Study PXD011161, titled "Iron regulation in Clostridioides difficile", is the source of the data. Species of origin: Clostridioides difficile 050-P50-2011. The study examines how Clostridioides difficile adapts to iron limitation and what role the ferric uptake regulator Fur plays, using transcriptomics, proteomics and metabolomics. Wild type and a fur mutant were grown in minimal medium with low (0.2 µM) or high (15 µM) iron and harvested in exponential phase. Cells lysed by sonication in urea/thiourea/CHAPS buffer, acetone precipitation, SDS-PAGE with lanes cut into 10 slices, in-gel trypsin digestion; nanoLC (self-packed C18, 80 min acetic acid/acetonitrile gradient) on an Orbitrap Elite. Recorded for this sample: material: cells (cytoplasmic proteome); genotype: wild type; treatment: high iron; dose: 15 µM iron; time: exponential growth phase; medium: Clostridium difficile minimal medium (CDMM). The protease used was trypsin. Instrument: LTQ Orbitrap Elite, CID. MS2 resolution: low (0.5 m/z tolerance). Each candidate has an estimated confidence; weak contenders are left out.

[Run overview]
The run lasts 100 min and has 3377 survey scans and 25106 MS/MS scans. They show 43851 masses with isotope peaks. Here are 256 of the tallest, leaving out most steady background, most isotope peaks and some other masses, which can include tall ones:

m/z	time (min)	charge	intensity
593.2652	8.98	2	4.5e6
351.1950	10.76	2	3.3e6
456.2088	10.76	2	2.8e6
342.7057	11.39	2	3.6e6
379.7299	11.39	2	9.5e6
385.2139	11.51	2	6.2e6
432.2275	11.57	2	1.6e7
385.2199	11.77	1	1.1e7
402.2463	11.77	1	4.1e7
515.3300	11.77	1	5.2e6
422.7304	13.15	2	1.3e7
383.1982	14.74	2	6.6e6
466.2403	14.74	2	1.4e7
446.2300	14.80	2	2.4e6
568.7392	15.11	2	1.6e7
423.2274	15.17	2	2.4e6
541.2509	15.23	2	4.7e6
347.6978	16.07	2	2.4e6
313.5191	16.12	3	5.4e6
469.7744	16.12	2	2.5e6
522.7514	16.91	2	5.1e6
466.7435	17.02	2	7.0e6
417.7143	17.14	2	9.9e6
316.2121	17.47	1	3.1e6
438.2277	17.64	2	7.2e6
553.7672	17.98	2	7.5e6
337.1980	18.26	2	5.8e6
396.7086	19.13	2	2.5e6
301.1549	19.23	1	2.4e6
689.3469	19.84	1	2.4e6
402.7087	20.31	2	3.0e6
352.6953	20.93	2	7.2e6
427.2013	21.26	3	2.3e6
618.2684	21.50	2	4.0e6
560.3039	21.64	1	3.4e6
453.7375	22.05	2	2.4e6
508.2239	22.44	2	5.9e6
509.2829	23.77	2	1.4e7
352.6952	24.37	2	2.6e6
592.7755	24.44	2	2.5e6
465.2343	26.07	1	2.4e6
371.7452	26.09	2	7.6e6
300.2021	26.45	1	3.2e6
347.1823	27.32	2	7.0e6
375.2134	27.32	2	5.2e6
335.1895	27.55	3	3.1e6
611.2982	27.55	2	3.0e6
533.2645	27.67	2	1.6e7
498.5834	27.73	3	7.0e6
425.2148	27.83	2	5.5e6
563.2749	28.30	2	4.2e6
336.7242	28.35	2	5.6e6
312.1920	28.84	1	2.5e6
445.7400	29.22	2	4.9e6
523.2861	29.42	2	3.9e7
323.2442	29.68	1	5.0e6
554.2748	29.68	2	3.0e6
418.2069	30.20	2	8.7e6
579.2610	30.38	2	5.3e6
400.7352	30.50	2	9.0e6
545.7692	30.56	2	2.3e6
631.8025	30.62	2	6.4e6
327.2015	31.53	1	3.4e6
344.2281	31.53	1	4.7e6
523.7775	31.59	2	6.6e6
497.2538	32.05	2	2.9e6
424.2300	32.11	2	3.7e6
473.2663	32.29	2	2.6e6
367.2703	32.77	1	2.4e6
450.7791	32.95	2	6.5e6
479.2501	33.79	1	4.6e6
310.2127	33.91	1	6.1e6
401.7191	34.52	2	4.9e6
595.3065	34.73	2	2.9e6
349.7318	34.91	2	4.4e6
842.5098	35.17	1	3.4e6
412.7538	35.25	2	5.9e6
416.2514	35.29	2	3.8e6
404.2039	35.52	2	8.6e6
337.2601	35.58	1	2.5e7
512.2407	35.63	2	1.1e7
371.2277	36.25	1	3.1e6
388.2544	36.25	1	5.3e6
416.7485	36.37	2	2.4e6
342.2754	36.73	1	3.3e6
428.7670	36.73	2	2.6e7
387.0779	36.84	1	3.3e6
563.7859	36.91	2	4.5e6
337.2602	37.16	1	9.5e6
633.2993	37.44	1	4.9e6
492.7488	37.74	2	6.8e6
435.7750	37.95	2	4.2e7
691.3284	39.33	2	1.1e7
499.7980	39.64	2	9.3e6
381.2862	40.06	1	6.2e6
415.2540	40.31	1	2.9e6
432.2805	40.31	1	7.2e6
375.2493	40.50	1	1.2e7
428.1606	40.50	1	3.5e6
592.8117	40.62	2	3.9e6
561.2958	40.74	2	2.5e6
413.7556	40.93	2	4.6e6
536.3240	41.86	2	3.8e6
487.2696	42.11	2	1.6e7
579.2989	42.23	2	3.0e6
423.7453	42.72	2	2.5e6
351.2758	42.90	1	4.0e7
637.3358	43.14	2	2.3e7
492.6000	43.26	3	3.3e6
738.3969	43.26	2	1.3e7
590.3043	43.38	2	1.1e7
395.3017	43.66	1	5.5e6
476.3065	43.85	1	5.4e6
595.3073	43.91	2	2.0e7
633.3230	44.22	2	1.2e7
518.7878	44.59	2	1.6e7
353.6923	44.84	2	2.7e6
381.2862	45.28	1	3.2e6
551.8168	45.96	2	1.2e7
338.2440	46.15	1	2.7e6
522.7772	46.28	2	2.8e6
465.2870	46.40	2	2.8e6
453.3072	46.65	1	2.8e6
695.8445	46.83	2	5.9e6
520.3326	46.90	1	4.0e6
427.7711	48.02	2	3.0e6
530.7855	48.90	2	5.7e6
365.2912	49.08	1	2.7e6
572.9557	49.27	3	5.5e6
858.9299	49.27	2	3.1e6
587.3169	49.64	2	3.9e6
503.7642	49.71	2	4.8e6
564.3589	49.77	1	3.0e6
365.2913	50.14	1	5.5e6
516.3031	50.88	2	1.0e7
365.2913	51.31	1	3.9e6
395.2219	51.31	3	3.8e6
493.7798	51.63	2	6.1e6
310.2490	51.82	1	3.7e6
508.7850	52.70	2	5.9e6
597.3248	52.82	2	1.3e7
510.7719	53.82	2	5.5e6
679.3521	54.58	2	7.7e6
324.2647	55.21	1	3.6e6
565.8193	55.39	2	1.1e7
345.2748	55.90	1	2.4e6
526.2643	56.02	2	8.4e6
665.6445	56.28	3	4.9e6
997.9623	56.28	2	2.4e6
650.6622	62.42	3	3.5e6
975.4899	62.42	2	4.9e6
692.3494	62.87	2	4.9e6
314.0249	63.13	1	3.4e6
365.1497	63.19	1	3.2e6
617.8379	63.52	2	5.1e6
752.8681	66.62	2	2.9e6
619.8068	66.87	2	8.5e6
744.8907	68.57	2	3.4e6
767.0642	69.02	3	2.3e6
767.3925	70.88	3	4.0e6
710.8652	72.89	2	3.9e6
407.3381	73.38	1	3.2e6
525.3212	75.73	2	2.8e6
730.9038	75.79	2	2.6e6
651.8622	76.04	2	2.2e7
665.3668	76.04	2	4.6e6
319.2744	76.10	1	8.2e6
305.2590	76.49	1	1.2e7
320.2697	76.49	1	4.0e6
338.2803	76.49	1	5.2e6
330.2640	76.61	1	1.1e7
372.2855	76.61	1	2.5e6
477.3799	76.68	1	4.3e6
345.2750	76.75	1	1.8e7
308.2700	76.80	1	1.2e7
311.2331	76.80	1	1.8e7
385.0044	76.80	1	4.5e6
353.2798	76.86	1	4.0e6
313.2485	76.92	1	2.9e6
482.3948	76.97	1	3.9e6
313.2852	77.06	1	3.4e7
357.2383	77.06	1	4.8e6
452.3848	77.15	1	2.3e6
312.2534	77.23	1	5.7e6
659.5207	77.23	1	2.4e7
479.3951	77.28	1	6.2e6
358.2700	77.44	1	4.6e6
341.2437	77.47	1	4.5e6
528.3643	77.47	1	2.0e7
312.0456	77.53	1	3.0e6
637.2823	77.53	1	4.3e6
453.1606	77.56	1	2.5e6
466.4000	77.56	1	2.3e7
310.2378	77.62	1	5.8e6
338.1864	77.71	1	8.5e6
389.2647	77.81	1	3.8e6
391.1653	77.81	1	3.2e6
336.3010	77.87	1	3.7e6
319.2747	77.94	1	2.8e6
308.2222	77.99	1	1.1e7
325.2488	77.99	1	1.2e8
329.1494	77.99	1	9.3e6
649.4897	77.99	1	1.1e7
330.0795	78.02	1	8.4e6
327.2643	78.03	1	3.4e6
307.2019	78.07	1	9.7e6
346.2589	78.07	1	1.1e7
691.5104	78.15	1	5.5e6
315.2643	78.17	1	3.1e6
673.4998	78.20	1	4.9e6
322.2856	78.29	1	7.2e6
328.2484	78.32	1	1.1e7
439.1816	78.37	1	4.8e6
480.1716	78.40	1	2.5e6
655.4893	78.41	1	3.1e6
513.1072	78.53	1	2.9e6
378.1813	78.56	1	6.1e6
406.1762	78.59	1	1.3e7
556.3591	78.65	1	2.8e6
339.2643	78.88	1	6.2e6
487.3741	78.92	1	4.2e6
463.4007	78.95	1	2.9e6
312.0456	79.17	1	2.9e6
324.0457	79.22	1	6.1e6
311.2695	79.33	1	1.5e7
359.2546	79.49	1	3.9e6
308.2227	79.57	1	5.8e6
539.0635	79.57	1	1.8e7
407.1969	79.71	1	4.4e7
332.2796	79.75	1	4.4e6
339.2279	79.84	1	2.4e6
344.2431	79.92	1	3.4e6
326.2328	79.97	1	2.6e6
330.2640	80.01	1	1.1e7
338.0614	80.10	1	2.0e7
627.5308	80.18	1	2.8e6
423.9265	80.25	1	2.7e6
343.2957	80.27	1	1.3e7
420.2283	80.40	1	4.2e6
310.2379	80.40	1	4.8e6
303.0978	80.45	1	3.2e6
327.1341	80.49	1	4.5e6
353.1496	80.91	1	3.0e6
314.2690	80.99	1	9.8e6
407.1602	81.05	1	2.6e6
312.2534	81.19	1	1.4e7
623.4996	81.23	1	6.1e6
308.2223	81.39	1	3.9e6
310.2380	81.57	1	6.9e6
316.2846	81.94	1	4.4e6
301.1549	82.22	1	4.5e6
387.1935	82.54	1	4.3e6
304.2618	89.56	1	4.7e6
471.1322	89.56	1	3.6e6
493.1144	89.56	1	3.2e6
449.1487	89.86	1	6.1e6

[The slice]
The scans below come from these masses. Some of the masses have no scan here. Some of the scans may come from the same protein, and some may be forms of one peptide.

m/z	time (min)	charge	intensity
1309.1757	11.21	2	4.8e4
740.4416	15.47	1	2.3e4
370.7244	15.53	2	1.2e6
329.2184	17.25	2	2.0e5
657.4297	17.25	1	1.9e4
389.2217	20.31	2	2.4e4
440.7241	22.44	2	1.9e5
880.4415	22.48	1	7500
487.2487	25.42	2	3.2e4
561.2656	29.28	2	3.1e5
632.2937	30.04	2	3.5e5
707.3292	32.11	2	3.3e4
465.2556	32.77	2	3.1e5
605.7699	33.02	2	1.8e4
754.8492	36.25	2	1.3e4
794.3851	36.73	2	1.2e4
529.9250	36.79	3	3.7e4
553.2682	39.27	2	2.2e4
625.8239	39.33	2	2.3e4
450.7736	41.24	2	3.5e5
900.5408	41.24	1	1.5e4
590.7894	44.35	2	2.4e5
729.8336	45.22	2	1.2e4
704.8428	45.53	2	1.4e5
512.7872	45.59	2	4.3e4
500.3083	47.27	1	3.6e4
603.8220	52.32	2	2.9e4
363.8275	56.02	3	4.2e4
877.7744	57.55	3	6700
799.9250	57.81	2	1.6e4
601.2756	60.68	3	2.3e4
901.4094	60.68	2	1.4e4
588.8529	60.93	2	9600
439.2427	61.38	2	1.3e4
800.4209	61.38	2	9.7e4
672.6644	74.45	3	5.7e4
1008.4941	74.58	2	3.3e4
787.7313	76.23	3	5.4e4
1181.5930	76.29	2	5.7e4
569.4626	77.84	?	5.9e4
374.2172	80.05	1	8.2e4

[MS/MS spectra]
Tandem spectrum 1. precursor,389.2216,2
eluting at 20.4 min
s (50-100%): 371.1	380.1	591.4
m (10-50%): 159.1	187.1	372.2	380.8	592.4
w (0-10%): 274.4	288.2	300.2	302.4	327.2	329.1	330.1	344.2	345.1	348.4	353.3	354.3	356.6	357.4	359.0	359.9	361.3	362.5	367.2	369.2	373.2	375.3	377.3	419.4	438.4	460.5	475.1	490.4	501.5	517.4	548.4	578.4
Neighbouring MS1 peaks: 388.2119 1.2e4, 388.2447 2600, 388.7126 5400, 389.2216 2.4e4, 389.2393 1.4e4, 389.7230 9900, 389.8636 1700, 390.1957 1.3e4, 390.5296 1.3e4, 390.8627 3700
Rank 1: SVTLETK
Est. probability: 0.80
Alternatives: something else (prob. 0.20)
Fragment matches: 159.1 [a2]; 187.1 [b2]; 288.2 [b3]; 377.3 [y3]; 380.1 [precursor-H2O^2+]; 490.4 [y4]; 591.4 [y5]; 592.4 [y5 iso1]

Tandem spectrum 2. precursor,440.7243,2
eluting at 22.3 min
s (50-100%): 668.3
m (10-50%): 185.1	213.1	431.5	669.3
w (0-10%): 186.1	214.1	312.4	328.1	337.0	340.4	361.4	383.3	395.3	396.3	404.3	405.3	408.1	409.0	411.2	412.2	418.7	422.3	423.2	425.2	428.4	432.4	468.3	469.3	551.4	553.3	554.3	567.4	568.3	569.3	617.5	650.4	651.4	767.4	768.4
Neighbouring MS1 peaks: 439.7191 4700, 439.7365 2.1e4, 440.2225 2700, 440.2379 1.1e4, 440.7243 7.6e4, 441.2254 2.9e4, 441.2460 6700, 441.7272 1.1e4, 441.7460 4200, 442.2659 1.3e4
Rank 1: IVDGAYDK
Est. probability: 0.95
Alternatives: n/a
Fragment matches: 185.1 [a2]; 213.1 [b2]; 328.1 [b3]; 408.1 [y3-NH3]; 409.0 [y3-NH3 iso1]; 425.2 [y3]; 431.5 [precursor-H2O^2+]; 553.3 [y5]; 554.3 [y5 iso1]; 668.3 [y6]; 669.3 [y6 iso1]; 767.4 [y7]; 768.4 [y7 iso1]

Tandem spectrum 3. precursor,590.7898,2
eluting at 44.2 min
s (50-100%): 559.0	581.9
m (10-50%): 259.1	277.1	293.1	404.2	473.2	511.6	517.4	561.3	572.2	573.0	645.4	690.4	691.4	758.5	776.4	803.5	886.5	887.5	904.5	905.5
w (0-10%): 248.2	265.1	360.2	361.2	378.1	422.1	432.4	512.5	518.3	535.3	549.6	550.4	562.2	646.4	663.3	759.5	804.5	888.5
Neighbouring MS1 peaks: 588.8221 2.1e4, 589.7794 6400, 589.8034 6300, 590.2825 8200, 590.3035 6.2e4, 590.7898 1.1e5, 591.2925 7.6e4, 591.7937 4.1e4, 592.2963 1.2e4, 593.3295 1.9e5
Rank 1: M[Oxidation]ETIEEAITK
Est. probability: 0.99
Alternatives: n/a
Fragment matches: 248.2 [y2]; 259.1 [b2-H2O]; 277.1 [b2]; 360.2 [b3-H2O]; 361.2 [y3]; 378.1 [b3]; 432.4 [y4]; 473.2 [b4-H2O]; 517.4 [y9^2+]; 561.3 [y5]; 562.2 [y5 iso1]; 581.9 [precursor-H2O^2+]; 690.4 [y6]; 691.4 [y6 iso1]; 803.5 [y7]; 804.5 [y7 iso1]; 886.5 [y8-H2O]; 904.5 [y8]; 905.5 [y8 iso1]

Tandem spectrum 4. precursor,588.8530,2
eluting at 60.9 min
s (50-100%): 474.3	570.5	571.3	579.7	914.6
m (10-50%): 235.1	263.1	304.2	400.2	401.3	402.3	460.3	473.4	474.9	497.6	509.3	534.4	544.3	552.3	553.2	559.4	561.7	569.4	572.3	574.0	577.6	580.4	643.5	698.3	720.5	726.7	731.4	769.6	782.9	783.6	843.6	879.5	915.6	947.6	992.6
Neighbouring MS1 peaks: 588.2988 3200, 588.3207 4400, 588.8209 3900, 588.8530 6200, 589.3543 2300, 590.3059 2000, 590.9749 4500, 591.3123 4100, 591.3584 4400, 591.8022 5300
Rank 1: YVASIVAVLNK
Est. probability: 0.99
Alternatives: n/a
Fragment matches: 235.1 [a2]; 263.1 [b2]; 473.4 [y4]; 534.4 [b5]; 544.3 [y5]; 579.7 [precursor-H2O^2+]; 643.5 [y6]; 843.6 [y8]; 914.6 [y9]; 915.6 [y9 iso1]

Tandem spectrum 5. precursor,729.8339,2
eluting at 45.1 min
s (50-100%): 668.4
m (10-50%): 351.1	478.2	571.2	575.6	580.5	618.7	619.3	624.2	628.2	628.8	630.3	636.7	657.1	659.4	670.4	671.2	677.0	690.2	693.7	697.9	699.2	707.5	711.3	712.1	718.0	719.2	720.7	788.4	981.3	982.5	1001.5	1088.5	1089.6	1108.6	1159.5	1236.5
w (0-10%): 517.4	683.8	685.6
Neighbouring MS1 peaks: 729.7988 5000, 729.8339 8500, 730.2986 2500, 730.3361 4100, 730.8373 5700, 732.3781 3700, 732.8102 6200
Rank 1: ADIASNM[Oxidation]EFLGM[Oxidation]K
Est. probability: 0.99
Alternatives: n/a
Fragment matches: 351.1 [y3]; 580.5 [y10^2+]; 636.7 [y11^2+]; 720.7 [precursor-H2O^2+]; 1001.5 [y8]; 1088.5 [y9]; 1089.6 [y9 iso1]; 1108.6 [b10]; 1159.5 [y10]

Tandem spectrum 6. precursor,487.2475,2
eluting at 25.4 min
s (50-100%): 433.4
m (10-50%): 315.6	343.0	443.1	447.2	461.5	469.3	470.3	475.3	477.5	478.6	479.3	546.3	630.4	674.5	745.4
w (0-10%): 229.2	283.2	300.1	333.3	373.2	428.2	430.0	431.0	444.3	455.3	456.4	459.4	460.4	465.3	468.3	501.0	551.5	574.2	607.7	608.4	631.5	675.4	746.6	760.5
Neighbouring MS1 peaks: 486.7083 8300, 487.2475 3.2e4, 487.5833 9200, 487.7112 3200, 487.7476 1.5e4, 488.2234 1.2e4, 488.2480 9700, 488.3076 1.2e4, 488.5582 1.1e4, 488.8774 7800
Rank 1: NNAQVNWK
Est. probability: 0.99
Alternatives: n/a
Fragment matches: 229.2 [b2]; 283.2 [b3-NH3]; 300.1 [b3]; 333.3 [y2]; 373.2 [y6^2+]; 428.2 [b4]; 447.2 [y3]; 478.6 [precursor-H2O^2+]; 546.3 [y4]; 674.5 [y5]; 675.4 [y5 iso1]; 745.4 [y6]; 746.6 [y6 iso1]

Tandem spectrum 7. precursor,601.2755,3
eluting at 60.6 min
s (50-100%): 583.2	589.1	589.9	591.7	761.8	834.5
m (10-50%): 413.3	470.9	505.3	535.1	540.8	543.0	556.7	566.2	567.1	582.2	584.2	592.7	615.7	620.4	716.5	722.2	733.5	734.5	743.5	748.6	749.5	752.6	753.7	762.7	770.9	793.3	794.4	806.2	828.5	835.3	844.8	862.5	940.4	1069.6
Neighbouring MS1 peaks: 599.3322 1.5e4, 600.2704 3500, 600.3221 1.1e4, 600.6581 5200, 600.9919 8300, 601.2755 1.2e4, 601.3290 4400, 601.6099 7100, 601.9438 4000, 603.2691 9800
Rank 1: NYSEEVAFEIDQETK
Est. probability: 0.99
Alternatives: n/a
Fragment matches: 470.9 [b8^2+]; 505.3 [y4]; 535.1 [b9^2+]; 540.8 [y9^2+]; 591.7 [b10^2+]; 620.4 [y5]; 716.5 [y6-NH3]; 722.2 [b6]; 733.5 [y6]; 734.5 [y6 iso1]; 793.3 [b7]; 794.4 [b7 iso1]; 828.5 [b14^2+]; 844.8 [y14^2+]; 862.5 [y7]; 940.4 [b8]; 1069.6 [b9]

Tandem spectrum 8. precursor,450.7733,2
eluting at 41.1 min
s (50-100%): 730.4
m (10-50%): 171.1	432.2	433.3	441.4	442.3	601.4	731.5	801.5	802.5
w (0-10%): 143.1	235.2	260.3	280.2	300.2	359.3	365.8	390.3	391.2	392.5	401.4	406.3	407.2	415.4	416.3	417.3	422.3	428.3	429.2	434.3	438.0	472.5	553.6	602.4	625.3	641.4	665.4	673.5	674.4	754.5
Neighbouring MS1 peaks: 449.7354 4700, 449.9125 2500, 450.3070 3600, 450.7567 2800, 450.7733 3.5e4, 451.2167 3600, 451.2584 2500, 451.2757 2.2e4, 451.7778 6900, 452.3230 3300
Rank 1: VAEELVLK
Est. probability: 0.99
Alternatives: n/a
Fragment matches: 143.1 [a2]; 171.1 [b2]; 260.3 [y2]; 300.2 [b3]; 359.3 [y3]; 365.8 [y6^2+]; 429.2 [b4]; 472.5 [y4]; 601.4 [y5]; 602.4 [y5 iso1]; 641.4 [b6]; 730.4 [y6]; 731.5 [y6 iso1]; 754.5 [b7]; 801.5 [y7]; 802.5 [y7 iso1]

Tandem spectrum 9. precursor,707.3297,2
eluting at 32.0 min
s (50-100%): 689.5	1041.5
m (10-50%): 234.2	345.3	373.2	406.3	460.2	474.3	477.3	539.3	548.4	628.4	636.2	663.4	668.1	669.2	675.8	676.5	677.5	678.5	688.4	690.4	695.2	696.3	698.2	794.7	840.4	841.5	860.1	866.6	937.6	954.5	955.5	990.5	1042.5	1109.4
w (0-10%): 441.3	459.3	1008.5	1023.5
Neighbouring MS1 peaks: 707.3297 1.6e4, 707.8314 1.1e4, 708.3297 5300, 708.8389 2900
Rank 1: GTDVSNYEAATGTK
Est. probability: 0.99
Alternatives: n/a
Fragment matches: 345.3 [a4]; 373.2 [b4]; 406.3 [y4]; 459.3 [y5-H2O]; 460.2 [b5]; 477.3 [y5]; 548.4 [y6]; 628.4 [y12^2+]; 677.5 [y7]; 678.5 [y7 iso1]; 698.2 [precursor-H2O^2+]; 840.4 [y8]; 841.5 [y8 iso1]; 954.5 [y9]; 955.5 [y9 iso1]; 990.5 [b10-H2O]; 1008.5 [b10]; 1023.5 [y10-H2O]; 1041.5 [y10]; 1042.5 [y10 iso1]; 1109.4 [b11]

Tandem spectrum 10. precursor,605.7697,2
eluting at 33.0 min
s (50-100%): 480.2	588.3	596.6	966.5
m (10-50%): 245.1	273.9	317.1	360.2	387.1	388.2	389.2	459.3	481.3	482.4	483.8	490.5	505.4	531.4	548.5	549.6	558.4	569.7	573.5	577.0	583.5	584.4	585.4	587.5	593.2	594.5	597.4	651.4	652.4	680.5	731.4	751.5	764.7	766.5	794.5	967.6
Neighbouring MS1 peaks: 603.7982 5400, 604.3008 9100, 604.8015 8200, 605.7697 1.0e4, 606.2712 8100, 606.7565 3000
Rank 1: DEN[Deamidated]GNSIYAAR
Est. probability: 0.99
Alternatives: n/a
Fragment matches: 245.1 [b2]; 317.1 [y3]; 360.2 [b3]; 480.2 [y4]; 481.3 [y4 iso1]; 483.8 [y9^2+]; 531.4 [b5]; 548.5 [y10^2+]; 593.2 [y5]; 596.6 [precursor-H2O^2+]; 680.5 [y6]; 731.4 [b7]; 794.5 [y7]; 966.5 [y9]; 967.6 [y9 iso1]

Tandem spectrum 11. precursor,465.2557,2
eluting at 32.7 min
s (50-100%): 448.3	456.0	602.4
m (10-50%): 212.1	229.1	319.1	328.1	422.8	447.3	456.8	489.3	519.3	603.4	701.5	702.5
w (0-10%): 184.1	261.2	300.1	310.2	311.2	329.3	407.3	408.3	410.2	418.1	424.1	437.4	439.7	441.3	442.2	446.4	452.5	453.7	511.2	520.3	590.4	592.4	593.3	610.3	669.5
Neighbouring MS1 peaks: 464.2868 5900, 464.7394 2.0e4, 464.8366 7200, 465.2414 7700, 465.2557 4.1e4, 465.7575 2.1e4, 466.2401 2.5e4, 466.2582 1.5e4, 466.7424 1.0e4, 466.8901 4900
Rank 1: NNVIDINK
Est. probability: 0.99
Alternatives: n/a
Fragment matches: 212.1 [b2-NH3]; 229.1 [b2]; 261.2 [y2]; 300.1 [a3]; 310.2 [b3-H2O]; 311.2 [b3-NH3]; 328.1 [b3]; 408.3 [y7^2+]; 441.3 [b4]; 456.0 [precursor-H2O^2+]; 489.3 [y4]; 602.4 [y5]; 603.4 [y5 iso1]; 669.5 [b6]; 701.5 [y6]; 702.5 [y6 iso1]

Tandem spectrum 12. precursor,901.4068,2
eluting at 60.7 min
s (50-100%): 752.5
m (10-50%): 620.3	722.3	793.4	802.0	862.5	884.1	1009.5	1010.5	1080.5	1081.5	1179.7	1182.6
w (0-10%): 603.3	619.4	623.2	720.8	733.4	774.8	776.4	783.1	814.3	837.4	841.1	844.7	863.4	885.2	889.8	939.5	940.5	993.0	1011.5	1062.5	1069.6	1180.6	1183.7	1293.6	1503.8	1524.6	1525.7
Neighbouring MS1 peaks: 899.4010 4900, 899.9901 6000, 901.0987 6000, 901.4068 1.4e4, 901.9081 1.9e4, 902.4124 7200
The same neutral mass as scan 7, at another charge and at about the same time. The peaks in common include scan 7's b6, b7, b9, y5, y6 and y7.
Rank 1: NYSEEVAFEIDQETK
Est. probability: 0.99
Alternatives: n/a
Fragment matches: 603.3 [y5-NH3]; 620.3 [y5]; 623.2 [b5]; 722.3 [b6]; 733.4 [y6]; 776.4 [b7-NH3]; 793.4 [b7]; 862.5 [y7]; 863.4 [y7 iso1]; 1009.5 [y8]; 1010.5 [y8 iso1]; 1062.5 [y9-H2O]; 1069.6 [b9]; 1080.5 [y9]; 1081.5 [y9 iso1]; 1179.7 [y10]; 1180.6 [y10 iso1]; 1182.6 [b10]; 1183.7 [b10 iso1]; 1524.6 [y13]; 1525.7 [y13 iso1]

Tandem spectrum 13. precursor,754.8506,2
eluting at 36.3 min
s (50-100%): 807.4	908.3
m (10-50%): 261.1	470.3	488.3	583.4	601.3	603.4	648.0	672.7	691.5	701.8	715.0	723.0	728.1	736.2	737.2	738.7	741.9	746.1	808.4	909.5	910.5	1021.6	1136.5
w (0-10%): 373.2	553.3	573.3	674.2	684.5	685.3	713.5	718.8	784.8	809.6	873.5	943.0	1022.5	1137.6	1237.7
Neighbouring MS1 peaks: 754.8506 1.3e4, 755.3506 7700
Rank 1: VGDTDITGM[Oxidation]NDLNK
Est. probability: 0.99
Alternatives: n/a
Fragment matches: 261.1 [y2]; 373.2 [b4]; 470.3 [b5-H2O]; 488.3 [b5]; 573.3 [a6]; 583.4 [b6-H2O]; 601.3 [b6]; 603.4 [y5]; 746.1 [precursor-H2O^2+]; 807.4 [y7]; 808.4 [y7 iso1]; 908.3 [y8]; 909.5 [y8 iso1]; 1021.6 [y9]; 1022.5 [y9 iso1]; 1136.5 [y10]; 1137.6 [y10 iso1]; 1237.7 [y11]

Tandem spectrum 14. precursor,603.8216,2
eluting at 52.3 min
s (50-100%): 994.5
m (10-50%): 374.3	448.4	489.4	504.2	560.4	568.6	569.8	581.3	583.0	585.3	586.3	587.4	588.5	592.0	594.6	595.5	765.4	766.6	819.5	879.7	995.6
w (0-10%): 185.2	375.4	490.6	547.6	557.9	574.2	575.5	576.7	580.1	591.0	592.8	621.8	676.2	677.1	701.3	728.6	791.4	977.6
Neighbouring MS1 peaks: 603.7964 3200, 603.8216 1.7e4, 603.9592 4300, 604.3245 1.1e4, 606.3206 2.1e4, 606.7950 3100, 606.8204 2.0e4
Rank 1: LVDNYIDNLK
Est. probability: 0.99
Alternatives: n/a
Fragment matches: 185.2 [a2]; 374.3 [y3]; 489.4 [y4]; 547.6 [y9^2+]; 594.6 [precursor-H2O^2+]; 701.3 [b6-NH3]; 765.4 [y6]; 977.6 [y8-NH3]; 994.5 [y8]; 995.6 [y8 iso1]

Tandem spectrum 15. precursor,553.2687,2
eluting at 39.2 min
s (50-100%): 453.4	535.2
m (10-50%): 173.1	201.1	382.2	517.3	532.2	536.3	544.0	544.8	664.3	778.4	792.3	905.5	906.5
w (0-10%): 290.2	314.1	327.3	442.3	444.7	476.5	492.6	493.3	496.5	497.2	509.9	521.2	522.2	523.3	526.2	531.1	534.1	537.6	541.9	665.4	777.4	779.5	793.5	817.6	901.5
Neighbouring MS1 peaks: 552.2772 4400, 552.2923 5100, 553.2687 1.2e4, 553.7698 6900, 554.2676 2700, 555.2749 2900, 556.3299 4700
Rank 1: SILQENMDR
Est. probability: 0.99
Alternatives: n/a
Fragment matches: 173.1 [a2]; 201.1 [b2]; 290.2 [y2]; 314.1 [b3]; 442.3 [b4]; 453.4 [y7^2+]; 509.9 [y8^2+]; 535.2 [y4]; 536.3 [y4 iso1]; 544.0 [precursor-H2O^2+]; 664.3 [y5]; 665.4 [y5 iso1]; 792.3 [y6]; 793.5 [y6 iso1]; 905.5 [y7]; 906.5 [y7 iso1]

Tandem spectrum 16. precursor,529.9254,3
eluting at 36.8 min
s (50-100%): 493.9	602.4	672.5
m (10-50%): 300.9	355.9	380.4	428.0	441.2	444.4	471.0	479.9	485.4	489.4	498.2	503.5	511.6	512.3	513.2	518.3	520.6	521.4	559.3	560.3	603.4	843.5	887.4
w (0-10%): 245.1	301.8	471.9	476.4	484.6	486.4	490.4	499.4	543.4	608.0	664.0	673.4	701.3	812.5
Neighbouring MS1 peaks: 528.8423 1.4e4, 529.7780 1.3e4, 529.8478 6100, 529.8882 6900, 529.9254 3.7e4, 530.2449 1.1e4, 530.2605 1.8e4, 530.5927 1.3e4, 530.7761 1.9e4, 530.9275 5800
Compared with scan 11, the neutral mass is about 658.26 Da heavier. The peaks in common include that scan's y4, y5 and y6. Shifted by that mass: scan 11's b2 to 887.4 (b7 here).
Rank 1: DEEERNNVIDINK
Est. probability: 0.99
Alternatives: n/a
Fragment matches: 245.1 [b2]; 444.4 [b7^2+]; 489.4 [y4]; 490.4 [y4 iso1]; 493.9 [b8^2+]; 543.4 [y9^2+]; 602.4 [y5]; 603.4 [y5 iso1]; 608.0 [b10^2+ or y10^2+]; 672.5 [y11^2+]; 701.3 [y6]; 887.4 [b7]

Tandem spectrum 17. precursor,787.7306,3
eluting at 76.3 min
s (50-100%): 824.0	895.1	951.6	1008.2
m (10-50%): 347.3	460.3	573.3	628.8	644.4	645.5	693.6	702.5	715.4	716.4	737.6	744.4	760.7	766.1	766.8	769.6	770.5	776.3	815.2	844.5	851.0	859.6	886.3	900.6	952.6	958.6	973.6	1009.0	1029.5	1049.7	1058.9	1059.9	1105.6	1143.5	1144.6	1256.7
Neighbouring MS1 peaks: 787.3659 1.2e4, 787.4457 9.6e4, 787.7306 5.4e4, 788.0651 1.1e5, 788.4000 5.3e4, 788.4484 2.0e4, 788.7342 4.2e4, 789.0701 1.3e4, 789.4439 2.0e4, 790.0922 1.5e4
Rank 1: TPGFTPADIENLM[Oxidation]NEAAILTAR
Est. probability: 0.99
Alternatives: n/a
Fragment matches: 347.3 [y3]; 460.3 [y4]; 573.3 [y5]; 628.8 [b12^2+]; 644.4 [y6]; 645.5 [y6 iso1]; 693.6 [b13-H2O^2+]; 702.5 [b13^2+]; 715.4 [y7]; 716.4 [y7 iso1]; 824.0 [b15^2+]; 844.5 [y8]; 859.6 [b16^2+]; 895.1 [b17^2+]; 900.6 [b9]; 951.6 [b18^2+]; 958.6 [y9]; 1008.2 [b19^2+]; 1029.5 [b10]; 1049.7 [b20-H2O^2+]; 1058.9 [b20^2+]; 1105.6 [y10]; 1143.5 [b11]; 1144.6 [b11 iso1]; 1256.7 [b12]

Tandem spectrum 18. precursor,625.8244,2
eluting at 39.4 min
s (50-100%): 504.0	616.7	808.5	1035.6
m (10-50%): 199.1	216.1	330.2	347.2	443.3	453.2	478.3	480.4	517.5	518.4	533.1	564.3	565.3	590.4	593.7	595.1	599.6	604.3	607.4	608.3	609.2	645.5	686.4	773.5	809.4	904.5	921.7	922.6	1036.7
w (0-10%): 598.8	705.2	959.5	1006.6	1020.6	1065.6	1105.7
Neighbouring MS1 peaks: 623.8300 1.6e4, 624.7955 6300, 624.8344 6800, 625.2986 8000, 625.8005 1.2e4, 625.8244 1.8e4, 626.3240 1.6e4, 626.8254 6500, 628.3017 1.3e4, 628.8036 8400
Rank 1: SQNIYQAVAEK
Est. probability: 0.99
Alternatives: n/a
Fragment matches: 199.1 [b2-NH3]; 216.1 [b2]; 330.2 [b3]; 347.2 [y3]; 443.3 [b4]; 517.5 [y5]; 518.4 [y9^2+]; 616.7 [precursor-H2O^2+]; 645.5 [y6]; 808.5 [y7]; 809.4 [y7 iso1]; 904.5 [b8]; 921.7 [y8]; 1035.6 [y9]; 1036.7 [y9 iso1]

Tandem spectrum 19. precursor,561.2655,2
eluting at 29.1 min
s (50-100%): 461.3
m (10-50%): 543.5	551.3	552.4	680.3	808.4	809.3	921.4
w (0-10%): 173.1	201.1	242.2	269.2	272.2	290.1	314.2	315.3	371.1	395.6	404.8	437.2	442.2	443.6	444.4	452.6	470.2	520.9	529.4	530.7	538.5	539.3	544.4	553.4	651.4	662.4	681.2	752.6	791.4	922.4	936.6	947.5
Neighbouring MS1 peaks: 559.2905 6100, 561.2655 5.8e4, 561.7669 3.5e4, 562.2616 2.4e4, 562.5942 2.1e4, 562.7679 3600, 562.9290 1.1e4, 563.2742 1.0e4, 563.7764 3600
Relative to scan 15, this peptide measures about 15.99 Da heavier. Recurring here: scan 15's b2, b3, b4 and y2. Moved by the same mass, divided by the ion's charge: that scan's y4 to 551.3, y5 to 680.3, y6 to 808.4, y7 to 921.4, y7^2+ to 461.3.
Rank 1: SILQENM[Oxidation]DR
Est. probability: 0.99
Alternatives: n/a
Fragment matches: 173.1 [a2]; 201.1 [b2]; 290.1 [y2]; 314.2 [b3]; 395.6 [y6-H2O^2+]; 404.8 [y6^2+]; 437.2 [y3]; 442.2 [b4]; 461.3 [y7^2+]; 551.3 [y4]; 552.4 [precursor-H2O^2+]; 680.3 [y5]; 681.2 [y5 iso1]; 808.4 [y6]; 809.3 [y6 iso1]; 921.4 [y7]; 922.4 [y7 iso1]

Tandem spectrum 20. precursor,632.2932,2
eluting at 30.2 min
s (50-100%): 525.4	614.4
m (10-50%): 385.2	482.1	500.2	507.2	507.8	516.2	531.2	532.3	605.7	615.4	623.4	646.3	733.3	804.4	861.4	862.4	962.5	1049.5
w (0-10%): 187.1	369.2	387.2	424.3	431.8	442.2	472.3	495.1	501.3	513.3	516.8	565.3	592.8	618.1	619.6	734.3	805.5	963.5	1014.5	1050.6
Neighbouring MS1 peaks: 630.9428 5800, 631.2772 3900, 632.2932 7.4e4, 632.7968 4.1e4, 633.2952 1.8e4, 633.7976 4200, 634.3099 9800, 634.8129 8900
Rank 1: DVSTGASNDLER
Est. probability: 0.99
Alternatives: n/a
Fragment matches: 187.1 [a2]; 385.2 [b4-H2O]; 442.2 [b5-H2O]; 482.1 [y9^2+]; 513.3 [b6-H2O]; 525.4 [y10^2+]; 531.2 [b6]; 532.3 [y4]; 623.4 [precursor-H2O^2+]; 646.3 [y5]; 733.3 [y6]; 734.3 [y6 iso1]; 804.4 [y7]; 805.5 [y7 iso1]; 861.4 [y8]; 862.4 [y8 iso1]; 962.5 [y9]; 963.5 [y9 iso1]; 1049.5 [y10]; 1050.6 [y10 iso1]

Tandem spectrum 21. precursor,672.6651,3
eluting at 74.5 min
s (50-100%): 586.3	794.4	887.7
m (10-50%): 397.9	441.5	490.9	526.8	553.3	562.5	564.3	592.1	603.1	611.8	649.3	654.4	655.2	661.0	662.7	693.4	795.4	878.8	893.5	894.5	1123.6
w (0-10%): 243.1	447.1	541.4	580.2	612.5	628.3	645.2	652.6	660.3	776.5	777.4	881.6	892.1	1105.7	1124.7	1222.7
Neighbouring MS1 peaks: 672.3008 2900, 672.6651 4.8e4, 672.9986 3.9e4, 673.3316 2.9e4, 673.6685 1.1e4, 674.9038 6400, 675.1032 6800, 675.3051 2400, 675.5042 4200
Rank 1: ELPLNEIENAVTEENSSK
Est. probability: 0.90
Alternatives: n/a
Fragment matches: 243.1 [b2]; 397.9 [y7^2+]; 526.8 [b9^2+]; 553.3 [b10-H2O^2+]; 562.5 [b10^2+]; 564.3 [y5]; 603.1 [b11-H2O^2+]; 611.8 [b11^2+]; 661.0 [y12^2+]; 662.7 [b12^2+]; 693.4 [y6]; 776.5 [y7-H2O]; 777.4 [y7-NH3]; 794.4 [y7]; 795.4 [y7 iso1]; 887.7 [y16^2+]; 892.1 [b16^2+]; 893.5 [y8]; 894.5 [y8 iso1]; 1105.7 [b10-H2O]; 1123.6 [b10]; 1124.7 [b10 iso1]; 1222.7 [b11]

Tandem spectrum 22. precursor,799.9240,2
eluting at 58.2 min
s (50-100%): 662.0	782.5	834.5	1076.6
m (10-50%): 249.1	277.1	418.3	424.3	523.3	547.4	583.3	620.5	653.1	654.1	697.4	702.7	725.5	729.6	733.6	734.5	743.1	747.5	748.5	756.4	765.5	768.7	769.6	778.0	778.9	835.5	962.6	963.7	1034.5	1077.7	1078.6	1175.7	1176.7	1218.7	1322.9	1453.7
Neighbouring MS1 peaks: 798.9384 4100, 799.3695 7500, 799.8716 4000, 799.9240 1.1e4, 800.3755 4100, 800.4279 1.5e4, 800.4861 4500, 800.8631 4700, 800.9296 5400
Rank 1: LYFVNQTSVEGTIK
Est. probability: 0.99
Alternatives: n/a
Fragment matches: 249.1 [a2]; 277.1 [b2]; 418.3 [y4]; 424.3 [b3]; 523.3 [b4]; 547.4 [y5]; 653.1 [y12-H2O^2+]; 662.0 [y12^2+]; 733.6 [y7]; 734.5 [y13-H2O^2+]; 747.5 [b6-H2O]; 765.5 [b6]; 834.5 [y8]; 835.5 [y8 iso1]; 962.6 [y9]; 963.7 [y9 iso1]; 1034.5 [b9-H2O]; 1076.6 [y10]; 1077.7 [y10 iso1]; 1175.7 [y11]; 1176.7 [y11 iso1]; 1322.9 [y12]

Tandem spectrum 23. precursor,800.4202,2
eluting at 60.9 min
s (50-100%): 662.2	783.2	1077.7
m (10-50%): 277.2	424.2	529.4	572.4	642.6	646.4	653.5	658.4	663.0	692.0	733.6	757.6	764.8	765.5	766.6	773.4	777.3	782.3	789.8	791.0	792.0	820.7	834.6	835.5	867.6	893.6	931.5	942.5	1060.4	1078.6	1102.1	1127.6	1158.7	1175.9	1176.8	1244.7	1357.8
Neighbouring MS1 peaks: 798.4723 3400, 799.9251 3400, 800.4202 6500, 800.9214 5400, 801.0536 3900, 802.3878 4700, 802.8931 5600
Rank 1: LYFVN[Deamidated]QTSVEGTIK
Est. probability: 0.35
Alternatives: LYFVNQ[Deamidated]TSVEGTIK (prob. 0.20); something else (prob. 0.45)
Same sequence; the site is what is uncertain.
Fragment matches, taking the likeliest candidate: 277.2 [b2]; 424.2 [b3]; 529.4 [y5-H2O]; 646.4 [y6]; 662.2 [y12^2+]; 733.6 [y7]; 834.6 [y8]; 867.6 [b7]; 1077.7 [y10]; 1078.6 [y10 iso1]; 1158.7 [y11-H2O]

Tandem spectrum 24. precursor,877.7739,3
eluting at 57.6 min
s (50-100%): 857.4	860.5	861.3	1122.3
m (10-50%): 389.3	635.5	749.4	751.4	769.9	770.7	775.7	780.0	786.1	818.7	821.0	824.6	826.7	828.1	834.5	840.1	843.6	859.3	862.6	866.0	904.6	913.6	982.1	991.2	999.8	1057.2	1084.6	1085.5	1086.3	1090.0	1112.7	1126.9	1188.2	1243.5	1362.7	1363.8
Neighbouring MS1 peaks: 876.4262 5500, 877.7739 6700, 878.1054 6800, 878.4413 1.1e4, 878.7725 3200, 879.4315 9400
Rank 1: TNM[Oxidation]TGLLQTDASINAGNSGGPLLNQK
Est. probability: 0.90
Alternatives: n/a
Fragment matches: 389.3 [y3]; 635.5 [y13^2+]; 751.4 [y7-H2O]; 826.7 [y8]; 913.6 [y9]; 999.8 [y20^2+]; 1084.6 [y11 or y22^2+]; 1122.3 [b23^2+]; 1243.5 [b25^2+]; 1362.7 [b13]; 1363.8 [b13 iso1]

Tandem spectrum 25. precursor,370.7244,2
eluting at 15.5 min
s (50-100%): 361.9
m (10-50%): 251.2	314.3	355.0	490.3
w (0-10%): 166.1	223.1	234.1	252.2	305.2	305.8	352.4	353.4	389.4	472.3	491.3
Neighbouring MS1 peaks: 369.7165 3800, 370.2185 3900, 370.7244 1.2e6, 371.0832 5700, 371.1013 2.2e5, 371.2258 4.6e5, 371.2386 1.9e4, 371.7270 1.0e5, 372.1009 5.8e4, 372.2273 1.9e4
Rank 1: IHTKGGK
Est. probability: 0.95
Alternatives: n/a
Fragment matches: 251.2 [b2]; 314.3 [y6^2+]; 352.4 [b3]; 361.9 [precursor-H2O^2+]; 389.4 [y4]; 490.3 [y5]; 491.3 [y5 iso1]

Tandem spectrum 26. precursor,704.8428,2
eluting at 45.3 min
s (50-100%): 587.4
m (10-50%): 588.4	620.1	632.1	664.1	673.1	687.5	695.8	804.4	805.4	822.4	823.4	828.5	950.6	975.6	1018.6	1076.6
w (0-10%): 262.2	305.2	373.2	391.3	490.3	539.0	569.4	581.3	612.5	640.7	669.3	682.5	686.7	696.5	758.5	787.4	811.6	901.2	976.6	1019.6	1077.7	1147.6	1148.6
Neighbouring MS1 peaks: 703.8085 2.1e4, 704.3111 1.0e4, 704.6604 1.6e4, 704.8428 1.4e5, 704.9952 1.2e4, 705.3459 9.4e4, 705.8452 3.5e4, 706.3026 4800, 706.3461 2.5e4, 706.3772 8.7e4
Rank 1: AGGFTM[Oxidation]QLPVEDK
Est. probability: 0.99
Alternatives: n/a
Fragment matches: 262.2 [y2]; 305.2 [a4]; 373.2 [y3-H2O]; 391.3 [y3]; 490.3 [y4]; 539.0 [y9^2+]; 569.4 [y5-H2O]; 581.3 [b6]; 587.4 [y5]; 588.4 [y5 iso1]; 612.5 [y10^2+]; 632.1 [y11-H2O^2+]; 669.3 [y12^2+]; 682.5 [y6-H2O]; 695.8 [precursor-H2O^2+]; 804.4 [b8-H2O]; 811.6 [y7-NH3]; 822.4 [b8]; 823.4 [b8 iso1]; 828.5 [y7]; 975.6 [y8]; 976.6 [y8 iso1]; 1018.6 [b10]; 1019.6 [b10 iso1]; 1076.6 [y9]; 1077.7 [y9 iso1]; 1147.6 [b11]; 1148.6 [b11 iso1]

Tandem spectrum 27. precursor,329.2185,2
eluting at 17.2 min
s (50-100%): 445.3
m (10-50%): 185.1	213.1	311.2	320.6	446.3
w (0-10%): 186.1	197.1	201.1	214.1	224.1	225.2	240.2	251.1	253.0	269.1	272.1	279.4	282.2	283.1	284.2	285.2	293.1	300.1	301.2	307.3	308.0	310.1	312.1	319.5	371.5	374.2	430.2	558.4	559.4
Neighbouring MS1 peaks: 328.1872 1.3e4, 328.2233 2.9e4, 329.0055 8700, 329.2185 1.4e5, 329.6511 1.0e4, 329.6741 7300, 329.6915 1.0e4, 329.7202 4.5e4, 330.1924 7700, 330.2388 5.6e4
Rank 1: VIAGVAK
Est. probability: 0.85
Alternatives: something else (prob. 0.15)
Fragment matches: 185.1 [a2]; 213.1 [b2]; 284.2 [b3]; 374.2 [y4]; 445.3 [y5]; 446.3 [y5 iso1]; 558.4 [y6]; 559.4 [y6 iso1]

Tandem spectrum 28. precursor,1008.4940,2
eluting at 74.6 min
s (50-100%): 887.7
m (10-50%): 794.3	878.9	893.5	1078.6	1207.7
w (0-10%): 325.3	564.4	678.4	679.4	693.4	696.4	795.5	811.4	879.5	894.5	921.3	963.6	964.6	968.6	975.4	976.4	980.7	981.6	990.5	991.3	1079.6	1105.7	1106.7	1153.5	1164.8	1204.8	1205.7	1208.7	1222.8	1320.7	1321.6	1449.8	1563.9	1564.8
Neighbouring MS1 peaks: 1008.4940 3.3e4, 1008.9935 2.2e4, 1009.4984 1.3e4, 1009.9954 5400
The same neutral mass as scan 21, in a different charge state and at about the same time. The peaks in common include that scan's b11, y5, y6, y7, y8 and y16^2+.
Rank 1: ELPLNEIENAVTEENSSK
Est. probability: 0.99
Alternatives: n/a
Fragment matches: 564.4 [y5]; 678.4 [b6-H2O]; 693.4 [y6]; 696.4 [b6]; 794.3 [y7]; 795.5 [y7 iso1]; 878.9 [y16-H2O^2+ or y16-NH3^2+]; 887.7 [y16^2+]; 893.5 [y8]; 894.5 [y8 iso1]; 964.6 [y9]; 1078.6 [y10]; 1079.6 [y10 iso1]; 1105.7 [b10-H2O]; 1204.8 [b11-H2O]; 1205.7 [b11-NH3]; 1207.7 [y11]; 1208.7 [y11 iso1]; 1222.8 [b11]; 1320.7 [y12]; 1321.6 [y12 iso1]; 1449.8 [y13]

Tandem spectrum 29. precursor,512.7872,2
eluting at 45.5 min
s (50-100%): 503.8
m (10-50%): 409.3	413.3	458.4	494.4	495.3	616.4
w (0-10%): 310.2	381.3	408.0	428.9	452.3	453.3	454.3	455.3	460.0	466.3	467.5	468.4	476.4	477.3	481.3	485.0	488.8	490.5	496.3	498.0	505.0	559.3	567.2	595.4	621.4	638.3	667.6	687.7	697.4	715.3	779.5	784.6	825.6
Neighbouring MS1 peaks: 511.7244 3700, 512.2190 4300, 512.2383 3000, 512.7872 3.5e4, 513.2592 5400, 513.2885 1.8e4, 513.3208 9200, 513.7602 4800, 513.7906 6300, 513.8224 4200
Rank 1: [Gln->pyro-Glu]-QVVVGTPDVK
Est. probability: 0.99
Alternatives: n/a
Fragment matches: 310.2 [b3]; 381.3 [a4]; 409.3 [b4]; 458.4 [y4]; 466.3 [b5]; 503.8 [precursor-H2O^2+]; 559.3 [y5]; 616.4 [y6]; 697.4 [y7-H2O]; 779.5 [b8]

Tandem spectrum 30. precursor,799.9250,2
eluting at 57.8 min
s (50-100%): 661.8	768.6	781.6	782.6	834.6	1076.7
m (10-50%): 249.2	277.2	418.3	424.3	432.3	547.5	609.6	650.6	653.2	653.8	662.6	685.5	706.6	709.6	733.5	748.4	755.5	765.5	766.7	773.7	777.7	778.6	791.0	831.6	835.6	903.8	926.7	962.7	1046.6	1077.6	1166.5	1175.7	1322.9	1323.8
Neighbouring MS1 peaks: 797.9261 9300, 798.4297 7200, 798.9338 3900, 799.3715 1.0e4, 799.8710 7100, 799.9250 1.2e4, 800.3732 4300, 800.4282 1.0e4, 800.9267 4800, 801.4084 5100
The same precursor as scan 22 and at about the same time. Shared peaks include scan 22's y5, y7, y8, y9, y10, y11, y12 and y12^2+.
Rank 1: LYFVNQTSVEGTIK
Est. probability: 0.99
Alternatives: n/a
Fragment matches: 249.2 [a2]; 277.2 [b2]; 418.3 [y4]; 424.3 [b3]; 547.5 [y5]; 653.2 [y12-H2O^2+]; 661.8 [y12^2+]; 733.5 [y7]; 748.4 [b6-NH3]; 765.5 [b6]; 791.0 [precursor-H2O^2+]; 834.6 [y8]; 835.6 [y8 iso1]; 962.7 [y9]; 1076.7 [y10]; 1077.6 [y10 iso1]; 1175.7 [y11]; 1322.9 [y12]

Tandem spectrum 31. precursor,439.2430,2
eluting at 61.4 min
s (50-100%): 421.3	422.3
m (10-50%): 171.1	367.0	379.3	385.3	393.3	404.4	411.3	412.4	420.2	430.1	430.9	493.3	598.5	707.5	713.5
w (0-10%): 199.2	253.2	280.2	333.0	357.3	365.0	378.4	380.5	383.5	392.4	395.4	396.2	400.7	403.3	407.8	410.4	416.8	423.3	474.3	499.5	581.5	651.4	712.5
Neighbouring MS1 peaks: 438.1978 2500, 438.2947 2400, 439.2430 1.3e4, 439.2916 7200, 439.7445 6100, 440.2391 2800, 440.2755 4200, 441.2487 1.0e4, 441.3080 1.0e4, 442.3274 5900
Rank 1: AVTINVNF
Est. probability: 0.99
Alternatives: n/a
Fragment matches: 171.1 [b2]; 280.2 [y2]; 357.3 [a4]; 379.3 [y3]; 385.3 [b4]; 493.3 [y4]; 499.5 [b5]; 581.5 [b6-NH3]; 598.5 [b6]; 707.5 [y6]; 712.5 [b7]

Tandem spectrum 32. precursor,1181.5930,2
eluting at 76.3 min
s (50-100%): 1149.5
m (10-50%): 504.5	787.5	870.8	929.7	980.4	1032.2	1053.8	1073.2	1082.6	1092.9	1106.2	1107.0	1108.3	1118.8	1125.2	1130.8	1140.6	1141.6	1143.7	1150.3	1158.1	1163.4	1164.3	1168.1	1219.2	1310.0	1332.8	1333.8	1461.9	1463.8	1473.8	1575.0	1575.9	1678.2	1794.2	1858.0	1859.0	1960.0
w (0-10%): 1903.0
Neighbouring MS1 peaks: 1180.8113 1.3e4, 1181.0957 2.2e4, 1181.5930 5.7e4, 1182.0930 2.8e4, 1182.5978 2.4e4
Rank 1: TPGFTPADIENLM[Oxidation]N[Deamidated]EAAILTAR
Est. probability: 0.50
Alternatives: TPGFTPADIENLM[Oxidation]NEAAILTAR with an M+1 precursor (prob. 0.40)
The 1 Da shift has two readings: isotope or deamidation.
Fragment matches, taking the likeliest candidate: 504.5 [b5]; 787.5 [b8]; 929.7 [y17^2+]; 1082.6 [y20^2+]; 1143.7 [b11]; 1333.8 [y12]; 1575.9 [y14]; 1859.0 [y17]; 1903.0 [b18]; 1960.0 [y18]

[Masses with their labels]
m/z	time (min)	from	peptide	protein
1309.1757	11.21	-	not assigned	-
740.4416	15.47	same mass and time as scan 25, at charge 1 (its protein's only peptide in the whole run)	IHTKGGK	argB (rests on one peptide)
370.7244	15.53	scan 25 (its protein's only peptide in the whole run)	IHTKGGK	argB (rests on one peptide)
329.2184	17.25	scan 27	VIAGVAK	ATP-dependent zinc metalloprotease FtsH (A0A160X5H7)
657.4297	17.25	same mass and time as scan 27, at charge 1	VIAGVAK	ATP-dependent zinc metalloprotease FtsH (A0A160X5H7)
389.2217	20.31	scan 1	SVTLETK (uncertain)	Cell wall hydrolase (A0AB74R0U8), if the peptide is right
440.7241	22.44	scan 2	IVDGAYDK	ATP-dependent zinc metalloprotease FtsH (A0A160X5H7)
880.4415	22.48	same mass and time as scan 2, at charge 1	IVDGAYDK	ATP-dependent zinc metalloprotease FtsH (A0A160X5H7)
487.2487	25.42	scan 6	NNAQVNWK	Cell wall hydrolase (A0AB74R0U8)
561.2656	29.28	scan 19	SILQENM[Oxidation]DR	ATP-dependent zinc metalloprotease FtsH (A0A160X5H7)
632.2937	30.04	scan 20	DVSTGASNDLER	ATP-dependent zinc metalloprotease FtsH (A0A160X5H7)
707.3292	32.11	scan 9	GTDVSNYEAATGTK	Serine protease, HrtA family (Q180C8)
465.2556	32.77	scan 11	NNVIDINK	ATP-dependent zinc metalloprotease FtsH (A0A160X5H7)
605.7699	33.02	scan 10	DEN[Deamidated]GNSIYAAR	Cell wall hydrolase (A0AB74R0U8)
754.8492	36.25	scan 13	VGDTDITGM[Oxidation]NDLNK	Serine protease, HrtA family (Q180C8)
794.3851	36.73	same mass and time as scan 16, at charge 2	DEEERNNVIDINK	ATP-dependent zinc metalloprotease FtsH (A0A160X5H7)
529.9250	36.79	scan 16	DEEERNNVIDINK	ATP-dependent zinc metalloprotease FtsH (A0A160X5H7)
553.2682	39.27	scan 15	SILQENMDR	ATP-dependent zinc metalloprotease FtsH (A0A160X5H7)
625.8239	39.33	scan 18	SQNIYQAVAEK	Serine protease, HrtA family (Q180C8)
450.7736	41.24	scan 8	VAEELVLK	ATP-dependent zinc metalloprotease FtsH (A0A160X5H7)
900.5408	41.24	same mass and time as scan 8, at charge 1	VAEELVLK	ATP-dependent zinc metalloprotease FtsH (A0A160X5H7)
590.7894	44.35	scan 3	M[Oxidation]ETIEEAITK	ATP-dependent zinc metalloprotease FtsH (A0A160X5H7)
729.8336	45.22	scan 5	ADIASNM[Oxidation]EFLGM[Oxidation]K	ackA
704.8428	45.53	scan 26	AGGFTM[Oxidation]QLPVEDK	ATP-dependent zinc metalloprotease FtsH (A0A160X5H7)
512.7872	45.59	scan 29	[Gln->pyro-Glu]-QVVVGTPDVK	ATP-dependent zinc metalloprotease FtsH (A0A160X5H7)
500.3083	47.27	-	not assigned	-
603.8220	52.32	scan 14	LVDNYIDNLK	Cell wall hydrolase (A0AB74R0U8)
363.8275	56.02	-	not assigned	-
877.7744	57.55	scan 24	TNM[Oxidation]TGLLQTDASINAGNSGGPLLNQK	Serine protease, HrtA family (Q180C8)
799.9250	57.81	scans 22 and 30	LYFVNQTSVEGTIK	ATP-dependent zinc metalloprotease FtsH (A0A160X5H7)
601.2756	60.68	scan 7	NYSEEVAFEIDQETK	ATP-dependent zinc metalloprotease FtsH (A0A160X5H7)
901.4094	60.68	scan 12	NYSEEVAFEIDQETK	ATP-dependent zinc metalloprotease FtsH (A0A160X5H7)
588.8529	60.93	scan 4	YVASIVAVLNK	Cell wall hydrolase (A0AB74R0U8)
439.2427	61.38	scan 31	AVTINVNF	Serine protease, HrtA family (Q180C8)
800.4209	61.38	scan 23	LYFVN[Deamidated]QTSVEGTIK (only a guess)	ATP-dependent zinc metalloprotease FtsH (A0A160X5H7), if the peptide is right
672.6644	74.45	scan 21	ELPLNEIENAVTEENSSK	ATP-dependent zinc metalloprotease FtsH (A0A160X5H7)
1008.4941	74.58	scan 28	ELPLNEIENAVTEENSSK	ATP-dependent zinc metalloprotease FtsH (A0A160X5H7)
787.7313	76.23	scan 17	TPGFTPADIENLM[Oxidation]NEAAILTAR	ATP-dependent zinc metalloprotease FtsH (A0A160X5H7)
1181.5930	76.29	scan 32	TPGFTPADIENLM[Oxidation]N[Deamidated]EAAILTAR (uncertain)	ATP-dependent zinc metalloprotease FtsH (A0A160X5H7)
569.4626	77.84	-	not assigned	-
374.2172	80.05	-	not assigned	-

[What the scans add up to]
- Scans 2, 3, 7, 8, 11, 12, 15, 16, 17, 19, 20, 21, 22, 26, 27, 28, 29, 30 and 32: 14 peptides of ATP-dependent zinc metalloprotease FtsH (ftsH_3, A0A160X5H7). These scans cover residues 52-65, 327-336, 364-385, 393-409, 453-465, 485-504, 544-558, 560-567, 570-578, 604-621 and 634-646 of its 656 residues. Scan 23 may belong here too.
- Scans 4, 6, 10 and 14: 4 peptides of Cell wall hydrolase (lytG_1, A0AB74R0U8). These scans cover residues 49-67, 114-123 and 266-276 of its 297 residues. Scan 1 may belong here too.
- Scans 9, 13, 18, 24 and 31: 5 peptides of Serine protease, HrtA family (CD630_32840, Q180C8). These scans cover residues 53-63, 200-225, 273-286, 318-331 and 352-359 of its 359 residues.